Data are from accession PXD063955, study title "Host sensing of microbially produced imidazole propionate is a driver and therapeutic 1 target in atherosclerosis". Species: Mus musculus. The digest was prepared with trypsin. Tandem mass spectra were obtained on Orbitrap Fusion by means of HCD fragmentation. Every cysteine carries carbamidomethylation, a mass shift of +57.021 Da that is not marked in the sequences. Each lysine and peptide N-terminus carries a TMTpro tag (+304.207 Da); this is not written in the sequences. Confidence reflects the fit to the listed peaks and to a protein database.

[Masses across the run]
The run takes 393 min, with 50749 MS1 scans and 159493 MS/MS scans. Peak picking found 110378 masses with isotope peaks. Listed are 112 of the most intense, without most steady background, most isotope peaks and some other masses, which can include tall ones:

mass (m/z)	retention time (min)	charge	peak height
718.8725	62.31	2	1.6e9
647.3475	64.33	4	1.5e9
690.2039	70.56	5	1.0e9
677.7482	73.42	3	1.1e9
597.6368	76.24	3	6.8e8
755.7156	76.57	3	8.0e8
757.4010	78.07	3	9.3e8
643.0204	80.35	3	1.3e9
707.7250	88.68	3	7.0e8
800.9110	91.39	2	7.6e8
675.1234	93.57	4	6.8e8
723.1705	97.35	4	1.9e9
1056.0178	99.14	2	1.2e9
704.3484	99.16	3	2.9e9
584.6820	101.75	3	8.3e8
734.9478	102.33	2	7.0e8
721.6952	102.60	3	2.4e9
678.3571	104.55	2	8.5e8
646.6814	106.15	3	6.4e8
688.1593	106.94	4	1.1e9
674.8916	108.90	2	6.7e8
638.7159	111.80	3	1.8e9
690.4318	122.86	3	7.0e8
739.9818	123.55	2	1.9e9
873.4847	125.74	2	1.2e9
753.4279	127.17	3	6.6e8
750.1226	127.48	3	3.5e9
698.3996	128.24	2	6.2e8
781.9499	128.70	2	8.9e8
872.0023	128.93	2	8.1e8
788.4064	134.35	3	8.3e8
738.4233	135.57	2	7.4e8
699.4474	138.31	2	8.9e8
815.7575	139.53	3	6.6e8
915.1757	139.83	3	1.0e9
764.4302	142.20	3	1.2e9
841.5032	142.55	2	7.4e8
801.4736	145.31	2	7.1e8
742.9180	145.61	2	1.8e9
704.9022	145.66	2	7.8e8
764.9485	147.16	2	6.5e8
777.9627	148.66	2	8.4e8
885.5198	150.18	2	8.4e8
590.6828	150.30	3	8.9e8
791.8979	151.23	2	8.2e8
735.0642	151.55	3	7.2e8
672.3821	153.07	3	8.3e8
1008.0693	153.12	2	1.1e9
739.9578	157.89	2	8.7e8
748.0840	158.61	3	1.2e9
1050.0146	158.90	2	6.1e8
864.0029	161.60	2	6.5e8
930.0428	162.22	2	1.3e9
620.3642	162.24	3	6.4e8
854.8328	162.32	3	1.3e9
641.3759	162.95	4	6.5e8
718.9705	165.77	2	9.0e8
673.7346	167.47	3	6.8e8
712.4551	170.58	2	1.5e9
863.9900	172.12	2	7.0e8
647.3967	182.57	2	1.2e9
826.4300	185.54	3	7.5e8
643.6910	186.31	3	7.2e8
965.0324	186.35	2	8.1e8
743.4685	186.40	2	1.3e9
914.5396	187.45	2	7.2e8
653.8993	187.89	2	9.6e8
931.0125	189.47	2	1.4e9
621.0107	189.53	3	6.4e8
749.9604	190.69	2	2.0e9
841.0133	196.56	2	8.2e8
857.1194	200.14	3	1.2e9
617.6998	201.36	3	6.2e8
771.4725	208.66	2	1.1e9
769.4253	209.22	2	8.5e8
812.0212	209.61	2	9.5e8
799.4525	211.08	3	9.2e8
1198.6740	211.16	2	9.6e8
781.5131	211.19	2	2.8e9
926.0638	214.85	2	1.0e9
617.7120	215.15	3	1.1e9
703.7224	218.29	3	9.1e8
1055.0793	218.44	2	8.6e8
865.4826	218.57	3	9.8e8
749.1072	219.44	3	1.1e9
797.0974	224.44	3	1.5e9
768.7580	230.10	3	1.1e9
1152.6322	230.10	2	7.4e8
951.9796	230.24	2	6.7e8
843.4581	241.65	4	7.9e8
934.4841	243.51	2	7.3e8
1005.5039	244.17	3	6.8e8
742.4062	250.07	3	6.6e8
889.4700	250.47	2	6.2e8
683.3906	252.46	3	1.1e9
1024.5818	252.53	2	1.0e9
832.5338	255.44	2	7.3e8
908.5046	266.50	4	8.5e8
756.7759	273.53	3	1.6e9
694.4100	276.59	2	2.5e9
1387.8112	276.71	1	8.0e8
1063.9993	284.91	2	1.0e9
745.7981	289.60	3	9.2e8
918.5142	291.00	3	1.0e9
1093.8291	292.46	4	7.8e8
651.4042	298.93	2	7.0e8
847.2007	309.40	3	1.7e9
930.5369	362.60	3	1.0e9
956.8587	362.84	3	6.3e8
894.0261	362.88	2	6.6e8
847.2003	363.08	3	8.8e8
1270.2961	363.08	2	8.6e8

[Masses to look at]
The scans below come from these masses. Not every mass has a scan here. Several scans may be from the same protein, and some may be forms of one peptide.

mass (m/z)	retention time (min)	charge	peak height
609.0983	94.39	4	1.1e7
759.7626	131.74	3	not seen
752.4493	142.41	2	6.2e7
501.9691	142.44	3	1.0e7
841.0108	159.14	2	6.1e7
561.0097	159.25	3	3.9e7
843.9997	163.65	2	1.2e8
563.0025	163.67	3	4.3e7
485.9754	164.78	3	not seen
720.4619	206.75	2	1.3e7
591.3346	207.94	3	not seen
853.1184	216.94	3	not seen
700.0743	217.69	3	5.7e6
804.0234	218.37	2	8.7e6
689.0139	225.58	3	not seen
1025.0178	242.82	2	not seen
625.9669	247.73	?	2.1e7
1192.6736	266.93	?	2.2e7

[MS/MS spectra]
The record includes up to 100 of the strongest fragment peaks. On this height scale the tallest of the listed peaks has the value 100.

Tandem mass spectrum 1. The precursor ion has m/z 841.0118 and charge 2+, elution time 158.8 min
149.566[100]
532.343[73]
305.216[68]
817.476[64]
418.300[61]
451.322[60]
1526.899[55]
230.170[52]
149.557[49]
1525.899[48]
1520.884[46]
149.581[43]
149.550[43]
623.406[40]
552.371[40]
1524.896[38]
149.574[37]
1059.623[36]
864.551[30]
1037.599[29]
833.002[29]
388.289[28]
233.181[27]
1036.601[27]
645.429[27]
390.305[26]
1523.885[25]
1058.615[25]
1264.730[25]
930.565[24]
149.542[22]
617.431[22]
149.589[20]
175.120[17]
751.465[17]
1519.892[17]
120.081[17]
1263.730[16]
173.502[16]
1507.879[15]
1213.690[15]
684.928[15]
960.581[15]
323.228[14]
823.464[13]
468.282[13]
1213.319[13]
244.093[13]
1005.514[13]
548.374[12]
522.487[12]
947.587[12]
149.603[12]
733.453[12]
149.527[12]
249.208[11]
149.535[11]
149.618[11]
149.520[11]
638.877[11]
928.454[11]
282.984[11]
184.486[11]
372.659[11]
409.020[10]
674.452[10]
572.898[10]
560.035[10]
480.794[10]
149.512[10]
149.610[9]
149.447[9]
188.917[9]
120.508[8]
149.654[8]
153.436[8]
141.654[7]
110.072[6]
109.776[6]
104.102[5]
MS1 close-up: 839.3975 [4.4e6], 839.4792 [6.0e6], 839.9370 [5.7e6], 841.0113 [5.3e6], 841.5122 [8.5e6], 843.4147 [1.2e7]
Top hit: LNIGDLQATK - very high
Source protein: 26S proteasome non-ATPase regulatory subunit 13 (Psmd13, Q9WVJ2)
Fragment ions: b2 at 532.343 | cleaved tag at 305.216 | b5 at 817.476 | b1 at 418.300 | y1 at 451.322 | y3 at 623.406 | y2 at 552.371 | y5 at 864.551 | y7 iso1 at 1037.599 | y7 at 1036.601 | b3 at 645.429 | a1 at 390.305 | b7 at 1058.615 | b6 at 930.565 | a3 at 617.431 | y4 at 751.465 | y9 at 1263.730 | b9-NH3 at 1213.690 | y4-H2O at 733.453

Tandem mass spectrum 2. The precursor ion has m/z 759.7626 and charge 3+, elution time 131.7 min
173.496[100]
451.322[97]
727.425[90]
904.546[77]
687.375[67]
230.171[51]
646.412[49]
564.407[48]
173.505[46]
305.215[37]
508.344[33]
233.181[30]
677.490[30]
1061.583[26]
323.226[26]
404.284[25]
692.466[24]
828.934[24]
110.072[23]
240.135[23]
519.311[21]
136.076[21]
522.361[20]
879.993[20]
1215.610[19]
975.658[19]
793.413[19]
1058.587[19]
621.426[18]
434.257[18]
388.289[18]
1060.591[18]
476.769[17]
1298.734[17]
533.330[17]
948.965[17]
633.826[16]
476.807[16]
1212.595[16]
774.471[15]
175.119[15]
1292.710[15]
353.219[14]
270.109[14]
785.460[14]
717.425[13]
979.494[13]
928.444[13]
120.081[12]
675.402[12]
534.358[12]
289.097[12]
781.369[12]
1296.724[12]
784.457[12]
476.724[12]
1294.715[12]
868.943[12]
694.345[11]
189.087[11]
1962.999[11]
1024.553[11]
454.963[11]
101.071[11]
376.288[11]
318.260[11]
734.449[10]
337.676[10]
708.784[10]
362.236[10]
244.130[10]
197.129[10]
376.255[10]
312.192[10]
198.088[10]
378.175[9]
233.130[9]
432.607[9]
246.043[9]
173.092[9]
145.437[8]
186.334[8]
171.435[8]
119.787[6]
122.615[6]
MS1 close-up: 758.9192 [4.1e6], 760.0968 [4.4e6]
Top hit: VDFCKDPDAIGK - very high
Source protein: Caspase-6 (Casp6, O08738)
Fragment ions: y1 at 451.322 | y6 at 904.546 | b6^2+ at 687.375 | cleaved tag at 305.215 | y2 at 508.344 | b1 at 404.284 | y4 at 692.466 | b9^2+ at 828.934 | b2 at 519.311 | y10^2+ at 879.993 | b8^2+ at 793.413 | y3 at 621.426 | immonium F at 120.081 | a1 at 376.288

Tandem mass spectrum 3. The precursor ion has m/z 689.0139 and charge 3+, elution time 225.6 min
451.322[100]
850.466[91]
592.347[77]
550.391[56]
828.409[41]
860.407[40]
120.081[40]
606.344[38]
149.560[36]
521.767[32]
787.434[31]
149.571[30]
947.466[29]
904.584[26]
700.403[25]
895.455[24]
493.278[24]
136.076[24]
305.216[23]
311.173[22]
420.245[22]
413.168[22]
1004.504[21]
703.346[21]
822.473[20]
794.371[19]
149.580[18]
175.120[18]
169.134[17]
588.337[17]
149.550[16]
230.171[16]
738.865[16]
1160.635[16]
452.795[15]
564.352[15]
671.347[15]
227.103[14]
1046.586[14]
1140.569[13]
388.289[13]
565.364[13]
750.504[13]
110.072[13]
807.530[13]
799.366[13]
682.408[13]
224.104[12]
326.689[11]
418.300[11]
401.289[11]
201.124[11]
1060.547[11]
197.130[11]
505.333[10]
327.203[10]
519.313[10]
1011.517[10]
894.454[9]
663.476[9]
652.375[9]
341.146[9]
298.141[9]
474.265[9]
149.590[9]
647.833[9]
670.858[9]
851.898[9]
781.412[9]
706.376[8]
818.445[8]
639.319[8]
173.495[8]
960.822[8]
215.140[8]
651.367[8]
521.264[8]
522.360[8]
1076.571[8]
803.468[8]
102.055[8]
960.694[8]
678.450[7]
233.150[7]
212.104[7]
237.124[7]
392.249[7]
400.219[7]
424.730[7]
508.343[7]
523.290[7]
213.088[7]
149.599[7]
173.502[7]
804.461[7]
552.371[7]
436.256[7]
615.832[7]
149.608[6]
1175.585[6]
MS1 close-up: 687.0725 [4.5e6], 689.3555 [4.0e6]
Top hit: SMEM[Oxidation]LVEHQAQDILT - high; else SM[Oxidation]EMLVEHQAQDILT - very low
The fragments leave the site open.
Source protein: 26S proteasome non-ATPase regulatory subunit 13 (Psmd13, Q9WVJ2)
Fragment ions, taking the likeliest candidate: b12^2+ at 860.407 | cleaved tag at 305.216 | b9^2+ at 703.346 | b11-NH3^2+ at 794.371 | b10^2+ at 738.865 | b7 at 1140.569 | immonium H at 110.072 | b4 at 799.366 | b6 at 1011.517 | b5-H2O at 894.454 | b12-NH3^2+ at 851.898 | b8^2+ at 639.319 | y2-H2O at 215.140 | b7-CH4SO at 1076.571 | y1-H2O at 102.055 | y2 at 233.150 | b1 at 392.249 | b2 at 523.290

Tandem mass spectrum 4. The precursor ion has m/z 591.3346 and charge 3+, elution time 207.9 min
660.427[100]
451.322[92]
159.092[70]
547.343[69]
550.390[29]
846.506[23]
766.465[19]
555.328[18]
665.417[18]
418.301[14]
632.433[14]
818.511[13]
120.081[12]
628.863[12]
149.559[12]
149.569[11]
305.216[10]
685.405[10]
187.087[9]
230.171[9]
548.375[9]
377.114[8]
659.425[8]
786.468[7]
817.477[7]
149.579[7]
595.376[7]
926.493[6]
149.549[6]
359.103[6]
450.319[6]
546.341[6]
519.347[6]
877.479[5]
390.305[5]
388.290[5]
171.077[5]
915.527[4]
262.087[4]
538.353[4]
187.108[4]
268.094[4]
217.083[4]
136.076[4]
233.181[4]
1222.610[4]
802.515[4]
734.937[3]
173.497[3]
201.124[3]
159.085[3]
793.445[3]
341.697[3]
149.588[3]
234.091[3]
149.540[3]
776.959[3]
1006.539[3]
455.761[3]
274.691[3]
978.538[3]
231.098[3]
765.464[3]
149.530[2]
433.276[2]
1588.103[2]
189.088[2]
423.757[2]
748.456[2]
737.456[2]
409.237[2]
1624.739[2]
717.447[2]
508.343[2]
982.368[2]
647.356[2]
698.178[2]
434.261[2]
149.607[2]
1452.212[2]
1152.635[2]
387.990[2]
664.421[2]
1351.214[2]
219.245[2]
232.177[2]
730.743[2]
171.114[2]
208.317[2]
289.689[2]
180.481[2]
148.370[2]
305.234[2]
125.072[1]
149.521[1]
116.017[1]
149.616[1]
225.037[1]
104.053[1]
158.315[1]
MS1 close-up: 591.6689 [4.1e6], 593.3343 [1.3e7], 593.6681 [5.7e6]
Top hit: LELWCTDVK - very high
Source protein: 26S proteasome non-ATPase regulatory subunit 13 (Psmd13, Q9WVJ2)
Fragment ions: b3 at 660.427 | y1 at 451.322 | immonium W at 159.092 | b2 at 547.343 | y2 at 550.390 | b4 at 846.506 | y4 at 766.465 | y3 at 665.417 | b1 at 418.301 | a3 at 632.433 | a4 at 818.511 | cleaved tag at 305.216 | CTD internal at 377.114 | y5 at 926.493 | CTD-H2O internal at 359.103 | a2 at 519.347 | a1 at 390.305 | CT internal at 262.087 | TD internal at 217.083 | b7 at 1222.610 | CT-CO internal at 234.091 | b5 at 1006.539 | a5 at 978.538 | TD-CO internal at 189.088 | y4-H2O at 748.456

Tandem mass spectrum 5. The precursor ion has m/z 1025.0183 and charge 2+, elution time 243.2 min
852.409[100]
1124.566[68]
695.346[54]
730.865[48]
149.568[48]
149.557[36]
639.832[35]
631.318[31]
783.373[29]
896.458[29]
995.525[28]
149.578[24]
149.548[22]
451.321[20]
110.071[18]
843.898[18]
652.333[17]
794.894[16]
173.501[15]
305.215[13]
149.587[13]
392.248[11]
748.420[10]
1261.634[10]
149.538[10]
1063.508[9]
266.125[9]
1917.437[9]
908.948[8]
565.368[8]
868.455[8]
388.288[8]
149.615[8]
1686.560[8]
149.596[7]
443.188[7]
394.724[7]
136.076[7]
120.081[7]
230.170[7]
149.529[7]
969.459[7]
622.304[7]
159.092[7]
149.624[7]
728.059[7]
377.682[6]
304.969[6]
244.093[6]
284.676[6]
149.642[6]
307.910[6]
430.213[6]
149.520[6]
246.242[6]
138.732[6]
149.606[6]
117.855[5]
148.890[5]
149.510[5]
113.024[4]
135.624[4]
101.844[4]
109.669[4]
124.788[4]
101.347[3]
Compared with scan 3, this peptide measures about 16.00 Da lighter. Recurring here: that scan's b1. Shifted by that mass, divided by the ion's charge: scan 3's b4 to 783.373, b6 to 995.525, b7 to 1124.566, b8^2+ to 631.318, b9^2+ to 695.346.
Top hit: SMEMLVEHQAQDILT - very high
Source protein: 26S proteasome non-ATPase regulatory subunit 13 (Psmd13, Q9WVJ2)
Fragment ions: b12^2+ at 852.409 | b7 at 1124.566 | b9^2+ at 695.346 | b10^2+ at 730.865 | b8^2+ at 631.318 | b4 at 783.373 | b5 at 896.458 | b6 at 995.525 | immonium H at 110.071 | b12-NH3^2+ at 843.898 | b3 at 652.333 | b11^2+ at 794.894 | cleaved tag at 305.215 | b1 at 392.248 | b8 at 1261.634 | HQ internal at 266.125 | b13^2+ at 908.948 | QAQD internal at 443.188 | QD internal at 244.093

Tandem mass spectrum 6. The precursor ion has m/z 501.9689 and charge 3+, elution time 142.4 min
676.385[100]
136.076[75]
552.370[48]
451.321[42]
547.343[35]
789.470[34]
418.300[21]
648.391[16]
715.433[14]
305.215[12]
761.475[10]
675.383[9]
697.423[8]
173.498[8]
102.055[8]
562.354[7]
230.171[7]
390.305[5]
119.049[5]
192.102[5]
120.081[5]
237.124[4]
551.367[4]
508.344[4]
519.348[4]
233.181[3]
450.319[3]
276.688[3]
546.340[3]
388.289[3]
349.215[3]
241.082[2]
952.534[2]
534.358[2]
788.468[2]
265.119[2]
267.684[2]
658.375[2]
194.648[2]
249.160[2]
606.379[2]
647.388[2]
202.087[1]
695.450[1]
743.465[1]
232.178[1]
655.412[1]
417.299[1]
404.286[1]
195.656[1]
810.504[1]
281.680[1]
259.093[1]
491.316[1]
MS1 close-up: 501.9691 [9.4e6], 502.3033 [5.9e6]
Top hit: LEELYTK - very high
Source protein: 26S proteasome non-ATPase regulatory subunit 13 (Psmd13, Q9WVJ2)
Fragment ions: b3 at 676.385 | immonium Y at 136.076 | y2 at 552.370 | y1 at 451.321 | b2 at 547.343 | b4 at 789.470 | b1 at 418.300 | a3 at 648.391 | y3 at 715.433 | cleaved tag at 305.215 | a4 at 761.475 | y3-H2O at 697.423 | immonium E at 102.055 | a1 at 390.305 | YT-CO internal at 237.124 | a2 at 519.348 | y2^2+ at 276.688 | y3-H2O^2+ at 349.215 | EE-H2O internal at 241.082 | b5 at 952.534 | y2-H2O at 534.358 | YT internal at 265.119 | y2-H2O^2+ at 267.684 | b3-H2O at 658.375 | y4-H2O at 810.504 | EE internal at 259.093

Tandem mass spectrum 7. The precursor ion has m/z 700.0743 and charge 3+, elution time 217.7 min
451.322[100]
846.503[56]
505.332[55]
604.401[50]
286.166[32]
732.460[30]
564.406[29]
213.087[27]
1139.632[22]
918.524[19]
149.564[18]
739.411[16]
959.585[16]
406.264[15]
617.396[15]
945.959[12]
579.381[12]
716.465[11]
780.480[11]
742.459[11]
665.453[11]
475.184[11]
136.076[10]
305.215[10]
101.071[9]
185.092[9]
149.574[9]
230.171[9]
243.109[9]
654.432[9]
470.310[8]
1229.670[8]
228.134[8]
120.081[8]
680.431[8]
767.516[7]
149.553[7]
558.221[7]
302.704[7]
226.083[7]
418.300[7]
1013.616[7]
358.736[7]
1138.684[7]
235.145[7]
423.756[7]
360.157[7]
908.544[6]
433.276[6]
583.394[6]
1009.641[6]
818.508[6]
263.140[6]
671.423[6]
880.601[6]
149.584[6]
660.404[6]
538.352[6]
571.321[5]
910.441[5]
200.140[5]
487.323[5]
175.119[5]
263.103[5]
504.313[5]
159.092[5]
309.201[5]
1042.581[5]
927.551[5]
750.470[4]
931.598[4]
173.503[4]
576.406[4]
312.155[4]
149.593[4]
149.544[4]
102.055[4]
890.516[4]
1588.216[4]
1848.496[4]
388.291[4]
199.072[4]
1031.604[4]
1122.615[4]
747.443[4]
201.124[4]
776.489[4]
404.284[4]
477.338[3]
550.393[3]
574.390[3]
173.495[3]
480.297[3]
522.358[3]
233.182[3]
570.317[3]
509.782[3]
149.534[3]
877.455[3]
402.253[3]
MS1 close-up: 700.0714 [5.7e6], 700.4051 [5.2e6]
Top hit: TVVQNIPDFDTIK - very high
Source protein: Protein kintoun (Dnaaf2, Q8BPI1)
Fragment ions: y1 at 451.322 | b5 at 846.503 | b2 at 505.332 | b3 at 604.401 | b4 at 732.460 | y2 at 564.406 | PD internal at 213.087 | y7 at 1139.632 | b6 at 959.585 | b1 at 406.264 | y4 at 780.480 | y3 at 665.453 | PDFD internal at 475.184 | cleaved tag at 305.215 | immonium Q at 101.071 | PD-CO internal at 185.092 | QN internal at 243.109 | VQ internal at 228.134 | immonium F at 120.081 | PDF internal at 360.157 | a5 at 818.508 | VQ-CO internal at 200.140 | b2-H2O at 487.323 | DF internal at 263.103 | y6 at 1042.581 | y5 at 927.551 | a6 at 931.598 | a3 at 576.406 | a2 at 477.338 | y7^2+ at 570.317

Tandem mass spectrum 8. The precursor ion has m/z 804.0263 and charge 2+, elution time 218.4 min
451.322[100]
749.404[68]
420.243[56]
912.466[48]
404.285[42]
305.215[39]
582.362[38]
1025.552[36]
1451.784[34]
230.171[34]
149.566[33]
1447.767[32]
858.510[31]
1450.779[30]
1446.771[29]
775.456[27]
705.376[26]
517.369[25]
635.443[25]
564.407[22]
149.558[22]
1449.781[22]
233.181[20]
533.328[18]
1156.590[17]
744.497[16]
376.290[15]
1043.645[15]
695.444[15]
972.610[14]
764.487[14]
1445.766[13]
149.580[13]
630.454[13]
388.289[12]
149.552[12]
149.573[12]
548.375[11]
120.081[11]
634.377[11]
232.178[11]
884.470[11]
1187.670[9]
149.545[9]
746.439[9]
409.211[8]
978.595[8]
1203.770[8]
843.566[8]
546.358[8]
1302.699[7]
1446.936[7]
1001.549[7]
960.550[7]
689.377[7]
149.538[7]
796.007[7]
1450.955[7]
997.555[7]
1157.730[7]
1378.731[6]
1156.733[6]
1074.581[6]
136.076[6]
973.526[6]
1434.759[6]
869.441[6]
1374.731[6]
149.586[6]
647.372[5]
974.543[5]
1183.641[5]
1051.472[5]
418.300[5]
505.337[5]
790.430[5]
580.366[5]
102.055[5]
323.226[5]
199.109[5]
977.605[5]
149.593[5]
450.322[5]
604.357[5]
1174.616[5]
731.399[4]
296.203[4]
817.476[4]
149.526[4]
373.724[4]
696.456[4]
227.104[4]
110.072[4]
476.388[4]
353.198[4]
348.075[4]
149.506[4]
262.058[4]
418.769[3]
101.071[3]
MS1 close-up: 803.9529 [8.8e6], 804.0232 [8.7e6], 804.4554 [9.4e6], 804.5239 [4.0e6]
Top hit: VILNVEALK - very high
Source protein: DENN domain-containing protein 10 (Dennd10, Q9D8N2)
Fragment ions: y1 at 451.322 | b1 at 404.285 | cleaved tag at 305.215 | b2 at 517.369 | y3 at 635.443 | y2 at 564.407 | b4 at 744.497 | a1 at 376.290 | b7 at 1043.645 | b6 at 972.610 | y4 at 764.487 | b3 at 630.454 | y8 at 1203.770 | b5 at 843.566 | b8 iso1 at 1157.730 | b8 at 1156.733 | immonium E at 102.055 | y6 at 977.605

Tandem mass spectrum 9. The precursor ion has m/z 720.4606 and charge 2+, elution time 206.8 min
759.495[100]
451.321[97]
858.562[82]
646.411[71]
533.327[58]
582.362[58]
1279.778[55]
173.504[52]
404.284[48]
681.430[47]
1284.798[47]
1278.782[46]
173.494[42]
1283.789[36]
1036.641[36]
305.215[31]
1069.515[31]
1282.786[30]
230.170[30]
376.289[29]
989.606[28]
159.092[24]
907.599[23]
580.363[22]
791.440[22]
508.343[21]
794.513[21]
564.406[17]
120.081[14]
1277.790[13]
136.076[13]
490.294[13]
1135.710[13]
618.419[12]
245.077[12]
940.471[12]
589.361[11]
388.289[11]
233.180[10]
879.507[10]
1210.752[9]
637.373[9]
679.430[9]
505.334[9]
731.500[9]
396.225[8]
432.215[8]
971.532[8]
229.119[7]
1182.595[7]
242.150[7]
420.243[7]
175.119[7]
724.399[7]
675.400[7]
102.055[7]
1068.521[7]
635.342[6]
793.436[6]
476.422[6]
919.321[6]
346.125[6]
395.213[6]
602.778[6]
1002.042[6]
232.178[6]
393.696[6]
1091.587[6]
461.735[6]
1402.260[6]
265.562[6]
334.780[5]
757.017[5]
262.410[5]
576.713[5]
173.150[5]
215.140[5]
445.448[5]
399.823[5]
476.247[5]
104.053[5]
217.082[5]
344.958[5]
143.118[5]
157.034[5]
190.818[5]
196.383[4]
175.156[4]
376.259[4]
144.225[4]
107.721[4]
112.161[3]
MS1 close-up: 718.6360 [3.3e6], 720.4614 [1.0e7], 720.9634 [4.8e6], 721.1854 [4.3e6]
Top hit: VELLVMK - very high
Source protein: 26S proteasome non-ATPase regulatory subunit 13 (Psmd13, Q9WVJ2)
Fragment ions: b4 at 759.495 | y1 at 451.321 | b5 at 858.562 | b3 at 646.411 | b2 at 533.327 | y2 at 582.362 | b1 at 404.284 | y3 at 681.430 | y6 at 1036.641 | cleaved tag at 305.215 | a1 at 376.289 | b6 at 989.606 | y5 at 907.599 | y4 at 794.513 | a3 at 618.419 | a2 at 505.334 | a4 at 731.500 | immonium E at 102.055 | immonium M at 104.053

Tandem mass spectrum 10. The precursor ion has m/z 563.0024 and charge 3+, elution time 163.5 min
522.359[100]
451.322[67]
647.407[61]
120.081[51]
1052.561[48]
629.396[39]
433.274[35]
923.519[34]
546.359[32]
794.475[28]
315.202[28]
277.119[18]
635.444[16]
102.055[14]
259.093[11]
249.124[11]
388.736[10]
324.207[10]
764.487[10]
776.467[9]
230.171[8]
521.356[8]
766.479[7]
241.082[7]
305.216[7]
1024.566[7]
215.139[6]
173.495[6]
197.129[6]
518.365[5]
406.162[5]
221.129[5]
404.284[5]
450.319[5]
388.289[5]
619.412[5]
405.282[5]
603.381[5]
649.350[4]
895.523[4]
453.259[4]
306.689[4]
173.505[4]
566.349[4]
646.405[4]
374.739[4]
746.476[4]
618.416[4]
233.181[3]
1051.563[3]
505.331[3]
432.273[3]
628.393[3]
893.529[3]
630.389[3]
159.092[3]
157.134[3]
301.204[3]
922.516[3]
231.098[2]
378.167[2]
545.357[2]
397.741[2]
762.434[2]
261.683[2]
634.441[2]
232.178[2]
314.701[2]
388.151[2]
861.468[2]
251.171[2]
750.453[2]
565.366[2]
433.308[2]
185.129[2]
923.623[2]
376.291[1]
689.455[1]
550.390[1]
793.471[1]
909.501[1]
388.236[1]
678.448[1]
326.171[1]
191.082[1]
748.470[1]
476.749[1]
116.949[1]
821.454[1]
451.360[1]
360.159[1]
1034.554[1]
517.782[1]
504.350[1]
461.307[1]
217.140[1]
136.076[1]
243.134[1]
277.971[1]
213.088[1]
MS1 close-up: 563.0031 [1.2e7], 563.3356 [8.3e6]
Top hit: QLTFEEIAK - very high
Source protein: 26S proteasome non-ATPase regulatory subunit 13 (Psmd13, Q9WVJ2)
Fragment ions: y2 at 522.359 | y1 at 451.322 | b3 at 647.407 | immonium F at 120.081 | b6 at 1052.561 | b3-H2O at 629.396 | b1 at 433.274 | b5 at 923.519 | b2 at 546.359 | b4 at 794.475 | FE internal at 277.119 | y3 at 635.444 | immonium E at 102.055 | EE internal at 259.093 | TF internal at 249.124 | y4 at 764.487 | b4-H2O at 776.467 | a4 at 766.479 | EE-H2O internal at 241.082 | cleaved tag at 305.216 | a6 at 1024.566 | LT internal at 215.139 | LT-H2O internal at 197.129 | a2 at 518.365 | FEE internal at 406.162 | TF-CO internal at 221.129 | a3 at 619.412 | a1 at 405.282 | a5 at 895.523 | y4-H2O at 746.476 | y3-NH3 at 618.416 | y2-NH3 at 505.331 | y5 at 893.529 | IA-CO internal at 157.134 | EE-CO internal at 231.098 | TFE internal at 378.167 | y2^2+ at 261.683 | FEE-H2O internal at 388.151 | y1-H2O at 433.308 | IA internal at 185.129 | TFE-H2O internal at 360.159 | b6-H2O at 1034.554 | y2-H2O at 504.350 | EI internal at 243.134

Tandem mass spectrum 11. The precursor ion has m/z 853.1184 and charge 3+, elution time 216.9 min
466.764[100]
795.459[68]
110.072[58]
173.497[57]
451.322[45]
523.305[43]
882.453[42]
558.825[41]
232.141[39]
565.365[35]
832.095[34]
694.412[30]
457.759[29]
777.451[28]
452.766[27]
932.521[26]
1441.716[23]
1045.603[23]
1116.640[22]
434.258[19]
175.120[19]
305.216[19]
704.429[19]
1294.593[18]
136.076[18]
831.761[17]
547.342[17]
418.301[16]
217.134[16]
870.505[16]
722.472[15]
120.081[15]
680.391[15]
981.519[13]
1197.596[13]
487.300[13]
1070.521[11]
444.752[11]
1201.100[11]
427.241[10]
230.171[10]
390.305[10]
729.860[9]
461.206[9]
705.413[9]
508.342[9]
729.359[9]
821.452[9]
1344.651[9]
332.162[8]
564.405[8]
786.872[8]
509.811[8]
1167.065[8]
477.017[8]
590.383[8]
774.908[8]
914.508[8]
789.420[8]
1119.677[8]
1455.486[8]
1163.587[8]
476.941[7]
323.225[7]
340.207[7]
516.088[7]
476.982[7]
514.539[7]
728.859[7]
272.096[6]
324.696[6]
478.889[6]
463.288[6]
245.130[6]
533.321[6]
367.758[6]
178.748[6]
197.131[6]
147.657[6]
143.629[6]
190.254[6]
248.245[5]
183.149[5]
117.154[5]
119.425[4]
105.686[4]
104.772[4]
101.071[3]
Top hit: EIFTHLAPFSEVSDDGGK - very high
Source protein: DENN domain-containing protein 10 (Dennd10, Q9D8N2)
Fragment ions: b5^2+ at 466.764 | b4 at 795.459 | immonium H at 110.072 | y1 at 451.322 | b6^2+ at 523.305 | y6 at 882.453 | b7^2+ at 558.825 | y3 at 565.365 | b3 at 694.412 | b5-H2O^2+ at 457.759 | b4-H2O at 777.451 | b5 at 932.521 | y11 at 1441.716 | b6 at 1045.603 | b7 at 1116.640 | b1 at 434.258 | cleaved tag at 305.216 | b2 at 547.342 | PF-CO internal at 217.134 | immonium F at 120.081 | y4 at 680.391 | y7 at 981.519 | y9 at 1197.596 | PFSE internal at 461.206 | y2 at 508.342 | PFS internal at 332.162 | b5-H2O at 914.508 | PF internal at 245.130

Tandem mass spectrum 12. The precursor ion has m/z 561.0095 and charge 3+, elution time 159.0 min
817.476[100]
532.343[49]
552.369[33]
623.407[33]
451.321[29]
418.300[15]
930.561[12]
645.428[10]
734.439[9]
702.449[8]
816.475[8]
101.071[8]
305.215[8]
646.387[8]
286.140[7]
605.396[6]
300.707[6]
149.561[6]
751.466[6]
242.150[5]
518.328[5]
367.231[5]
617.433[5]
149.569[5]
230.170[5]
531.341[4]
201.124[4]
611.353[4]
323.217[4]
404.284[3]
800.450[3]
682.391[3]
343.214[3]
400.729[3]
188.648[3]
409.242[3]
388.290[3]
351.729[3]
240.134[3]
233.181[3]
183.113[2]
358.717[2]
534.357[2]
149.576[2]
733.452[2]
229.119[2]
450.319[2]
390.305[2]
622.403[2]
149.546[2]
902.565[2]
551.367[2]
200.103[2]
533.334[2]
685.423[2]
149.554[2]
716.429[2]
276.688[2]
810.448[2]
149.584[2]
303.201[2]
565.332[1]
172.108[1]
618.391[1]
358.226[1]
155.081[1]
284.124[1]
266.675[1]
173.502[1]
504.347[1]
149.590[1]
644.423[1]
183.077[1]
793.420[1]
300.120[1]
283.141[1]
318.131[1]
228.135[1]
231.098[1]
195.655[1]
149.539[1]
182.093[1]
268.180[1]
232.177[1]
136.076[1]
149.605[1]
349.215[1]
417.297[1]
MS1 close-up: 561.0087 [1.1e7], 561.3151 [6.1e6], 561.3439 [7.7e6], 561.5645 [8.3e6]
Same neutral mass as scan 1, in a different charge state and at about the same time. The peaks in common include that scan's b2, b3, b5, b6, y1, y2, y3 and y4.
Top hit: LNIGDLQATK - very high
Source protein: 26S proteasome non-ATPase regulatory subunit 13 (Psmd13, Q9WVJ2)
Fragment ions: b5 at 817.476 | b2 at 532.343 | y2 at 552.369 | y3 at 623.407 | y1 at 451.321 | b1 at 418.300 | b6 at 930.561 | b3 at 645.428 | y4-NH3 at 734.439 | b4 at 702.449 | immonium Q at 101.071 | cleaved tag at 305.215 | IGD internal at 286.140 | y3-H2O at 605.396 | y4 at 751.466 | LQ internal at 242.150 | y4-H2O^2+ at 367.231 | a3 at 617.433 | DL-CO internal at 201.124 | b5-NH3 at 800.450 | y2-H2O at 534.357 | y4-H2O at 733.452 | DL internal at 229.119 | a1 at 390.305 | a6 at 902.565 | QA internal at 200.103 | b4-NH3 at 685.423 | y2^2+ at 276.688 | y3-H2O^2+ at 303.201 | QA-CO internal at 172.108 | a2 at 504.347 | NI internal at 228.135

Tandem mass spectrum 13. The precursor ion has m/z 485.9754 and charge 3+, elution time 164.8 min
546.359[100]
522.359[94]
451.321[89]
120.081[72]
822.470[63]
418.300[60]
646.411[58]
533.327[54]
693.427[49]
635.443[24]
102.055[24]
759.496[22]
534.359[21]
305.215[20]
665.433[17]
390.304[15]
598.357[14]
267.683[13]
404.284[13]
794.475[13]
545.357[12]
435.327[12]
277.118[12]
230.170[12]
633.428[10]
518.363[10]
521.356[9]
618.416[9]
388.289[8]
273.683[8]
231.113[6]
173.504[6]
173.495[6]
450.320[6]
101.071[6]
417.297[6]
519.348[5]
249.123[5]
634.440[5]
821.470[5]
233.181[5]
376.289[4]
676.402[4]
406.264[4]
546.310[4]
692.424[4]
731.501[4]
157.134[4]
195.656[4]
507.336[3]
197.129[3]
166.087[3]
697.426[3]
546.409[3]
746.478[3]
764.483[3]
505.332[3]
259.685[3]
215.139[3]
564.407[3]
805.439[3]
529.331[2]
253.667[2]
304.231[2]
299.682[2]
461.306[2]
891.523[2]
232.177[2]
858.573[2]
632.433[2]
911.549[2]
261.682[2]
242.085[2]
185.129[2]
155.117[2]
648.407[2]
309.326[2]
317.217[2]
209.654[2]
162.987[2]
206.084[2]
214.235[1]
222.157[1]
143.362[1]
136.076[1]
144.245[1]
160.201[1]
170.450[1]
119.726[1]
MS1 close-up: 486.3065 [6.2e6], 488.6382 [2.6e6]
Compared with scan 9, this peptide measures about 16.00 Da heavier. The peaks in common include that scan's b1, b2, b3, b4 and y1. Shifted by that mass: that scan's y2 to 598.357, y3 to 697.426.
Top hit: VELLVM[Oxidation]K - very high
Source protein: 26S proteasome non-ATPase regulatory subunit 13 (Psmd13, Q9WVJ2)
Fragment ions: y1 at 451.321 | b3 at 646.411 | b2 at 533.327 | immonium E at 102.055 | b4 at 759.496 | y2-CH4SO at 534.359 | cleaved tag at 305.215 | y2 at 598.357 | y2-CH4SO^2+ at 267.683 | b1 at 404.284 | y3-CH4SO at 633.428 | a3 at 618.416 | a1 at 376.289 | a4 at 731.501 | y3 at 697.426 | a2 at 505.332 | y2^2+ at 299.682

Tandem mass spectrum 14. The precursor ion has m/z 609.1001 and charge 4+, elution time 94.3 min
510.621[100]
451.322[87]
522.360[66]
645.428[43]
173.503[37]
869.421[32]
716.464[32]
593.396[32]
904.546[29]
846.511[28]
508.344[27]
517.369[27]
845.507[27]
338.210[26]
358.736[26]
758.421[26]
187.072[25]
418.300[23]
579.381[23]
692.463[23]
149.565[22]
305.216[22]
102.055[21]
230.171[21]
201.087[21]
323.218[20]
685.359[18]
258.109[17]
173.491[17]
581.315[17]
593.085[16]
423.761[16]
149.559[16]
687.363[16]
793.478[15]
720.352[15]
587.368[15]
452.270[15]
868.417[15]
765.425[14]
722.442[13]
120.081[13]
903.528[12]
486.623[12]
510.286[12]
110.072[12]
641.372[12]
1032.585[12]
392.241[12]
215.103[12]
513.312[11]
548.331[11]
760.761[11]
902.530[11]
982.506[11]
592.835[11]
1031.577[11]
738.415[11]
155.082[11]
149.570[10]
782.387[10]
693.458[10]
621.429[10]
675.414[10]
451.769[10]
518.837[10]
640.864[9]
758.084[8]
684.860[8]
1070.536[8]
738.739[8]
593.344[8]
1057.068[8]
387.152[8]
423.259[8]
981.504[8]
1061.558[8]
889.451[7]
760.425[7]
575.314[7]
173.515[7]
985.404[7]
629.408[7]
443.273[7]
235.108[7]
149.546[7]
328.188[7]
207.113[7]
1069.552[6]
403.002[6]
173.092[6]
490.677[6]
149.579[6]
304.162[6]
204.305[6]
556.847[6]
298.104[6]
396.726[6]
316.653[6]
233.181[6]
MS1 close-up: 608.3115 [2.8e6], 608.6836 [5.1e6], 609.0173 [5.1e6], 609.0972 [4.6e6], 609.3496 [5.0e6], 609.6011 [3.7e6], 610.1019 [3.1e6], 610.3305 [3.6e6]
Relative to scan 2, this peptide measures about 156.11 Da heavier. Shared peaks include that scan's y1, y2, y3, y4 and y6. Moved by the same mass, divided by the ion's charge: scan 2's b2 to 675.414 (b3 here), b6^2+ to 765.425 (b7^2+ here).
Top hit: RVDFCKDPDAIGK - very high
Source protein: Caspase-6 (Casp6, O08738)
Fragment ions: b7^3+ at 510.621 | y1 at 451.322 | y6 at 904.546 | y2 at 508.344 | b3^2+ at 338.210 | y4 at 692.463 | cleaved tag at 305.216 | b9^3+ at 581.315 | b7^2+ at 765.425 | immonium F at 120.081 | y7^2+ at 510.286 | b5 at 982.506 | y3 at 621.429 | b3 at 675.414

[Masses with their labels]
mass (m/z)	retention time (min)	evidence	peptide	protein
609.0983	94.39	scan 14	RVDFCKDPDAIGK	Casp6
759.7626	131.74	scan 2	VDFCKDPDAIGK	Casp6
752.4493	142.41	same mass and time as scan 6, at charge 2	LEELYTK	Psmd13
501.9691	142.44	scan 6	LEELYTK	Psmd13
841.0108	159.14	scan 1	LNIGDLQATK	Psmd13
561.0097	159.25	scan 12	LNIGDLQATK	Psmd13
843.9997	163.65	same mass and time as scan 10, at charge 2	QLTFEEIAK	Psmd13
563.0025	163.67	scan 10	QLTFEEIAK	Psmd13
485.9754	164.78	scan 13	VELLVM[Oxidation]K	Psmd13
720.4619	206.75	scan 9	VELLVMK	Psmd13
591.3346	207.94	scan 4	LELWCTDVK	Psmd13
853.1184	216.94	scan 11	EIFTHLAPFSEVSDDGGK	Dennd10
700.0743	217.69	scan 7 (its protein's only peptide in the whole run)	TVVQNIPDFDTIK	Dnaaf2 (rests on one peptide)
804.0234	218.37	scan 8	VILNVEALK	Dennd10
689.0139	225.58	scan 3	SMEM[Oxidation]LVEHQAQDILT (site uncertain)	Psmd13
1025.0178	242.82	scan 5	SMEMLVEHQAQDILT	Psmd13
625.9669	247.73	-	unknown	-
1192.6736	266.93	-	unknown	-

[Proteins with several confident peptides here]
- Scans 1, 3, 4, 5, 6, 9, 10, 12 and 13: 6 peptides of 26S proteasome non-ATPase regulatory subunit 13 (Psmd13, Q9WVJ2). These scans cover residues 25-31, 123-132, 290-298, 307-313 and 353-376 of its 376 residues.
- Scans 2 and 14: 2 peptides of Caspase-6 (Casp6, O08738). These scans cover residues 242-254 of its 276 residues.
- Scans 8 and 11: 2 peptides of DENN domain-containing protein 10 (Dennd10, Q9D8N2). These scans cover residues 307-333 of its 357 residues.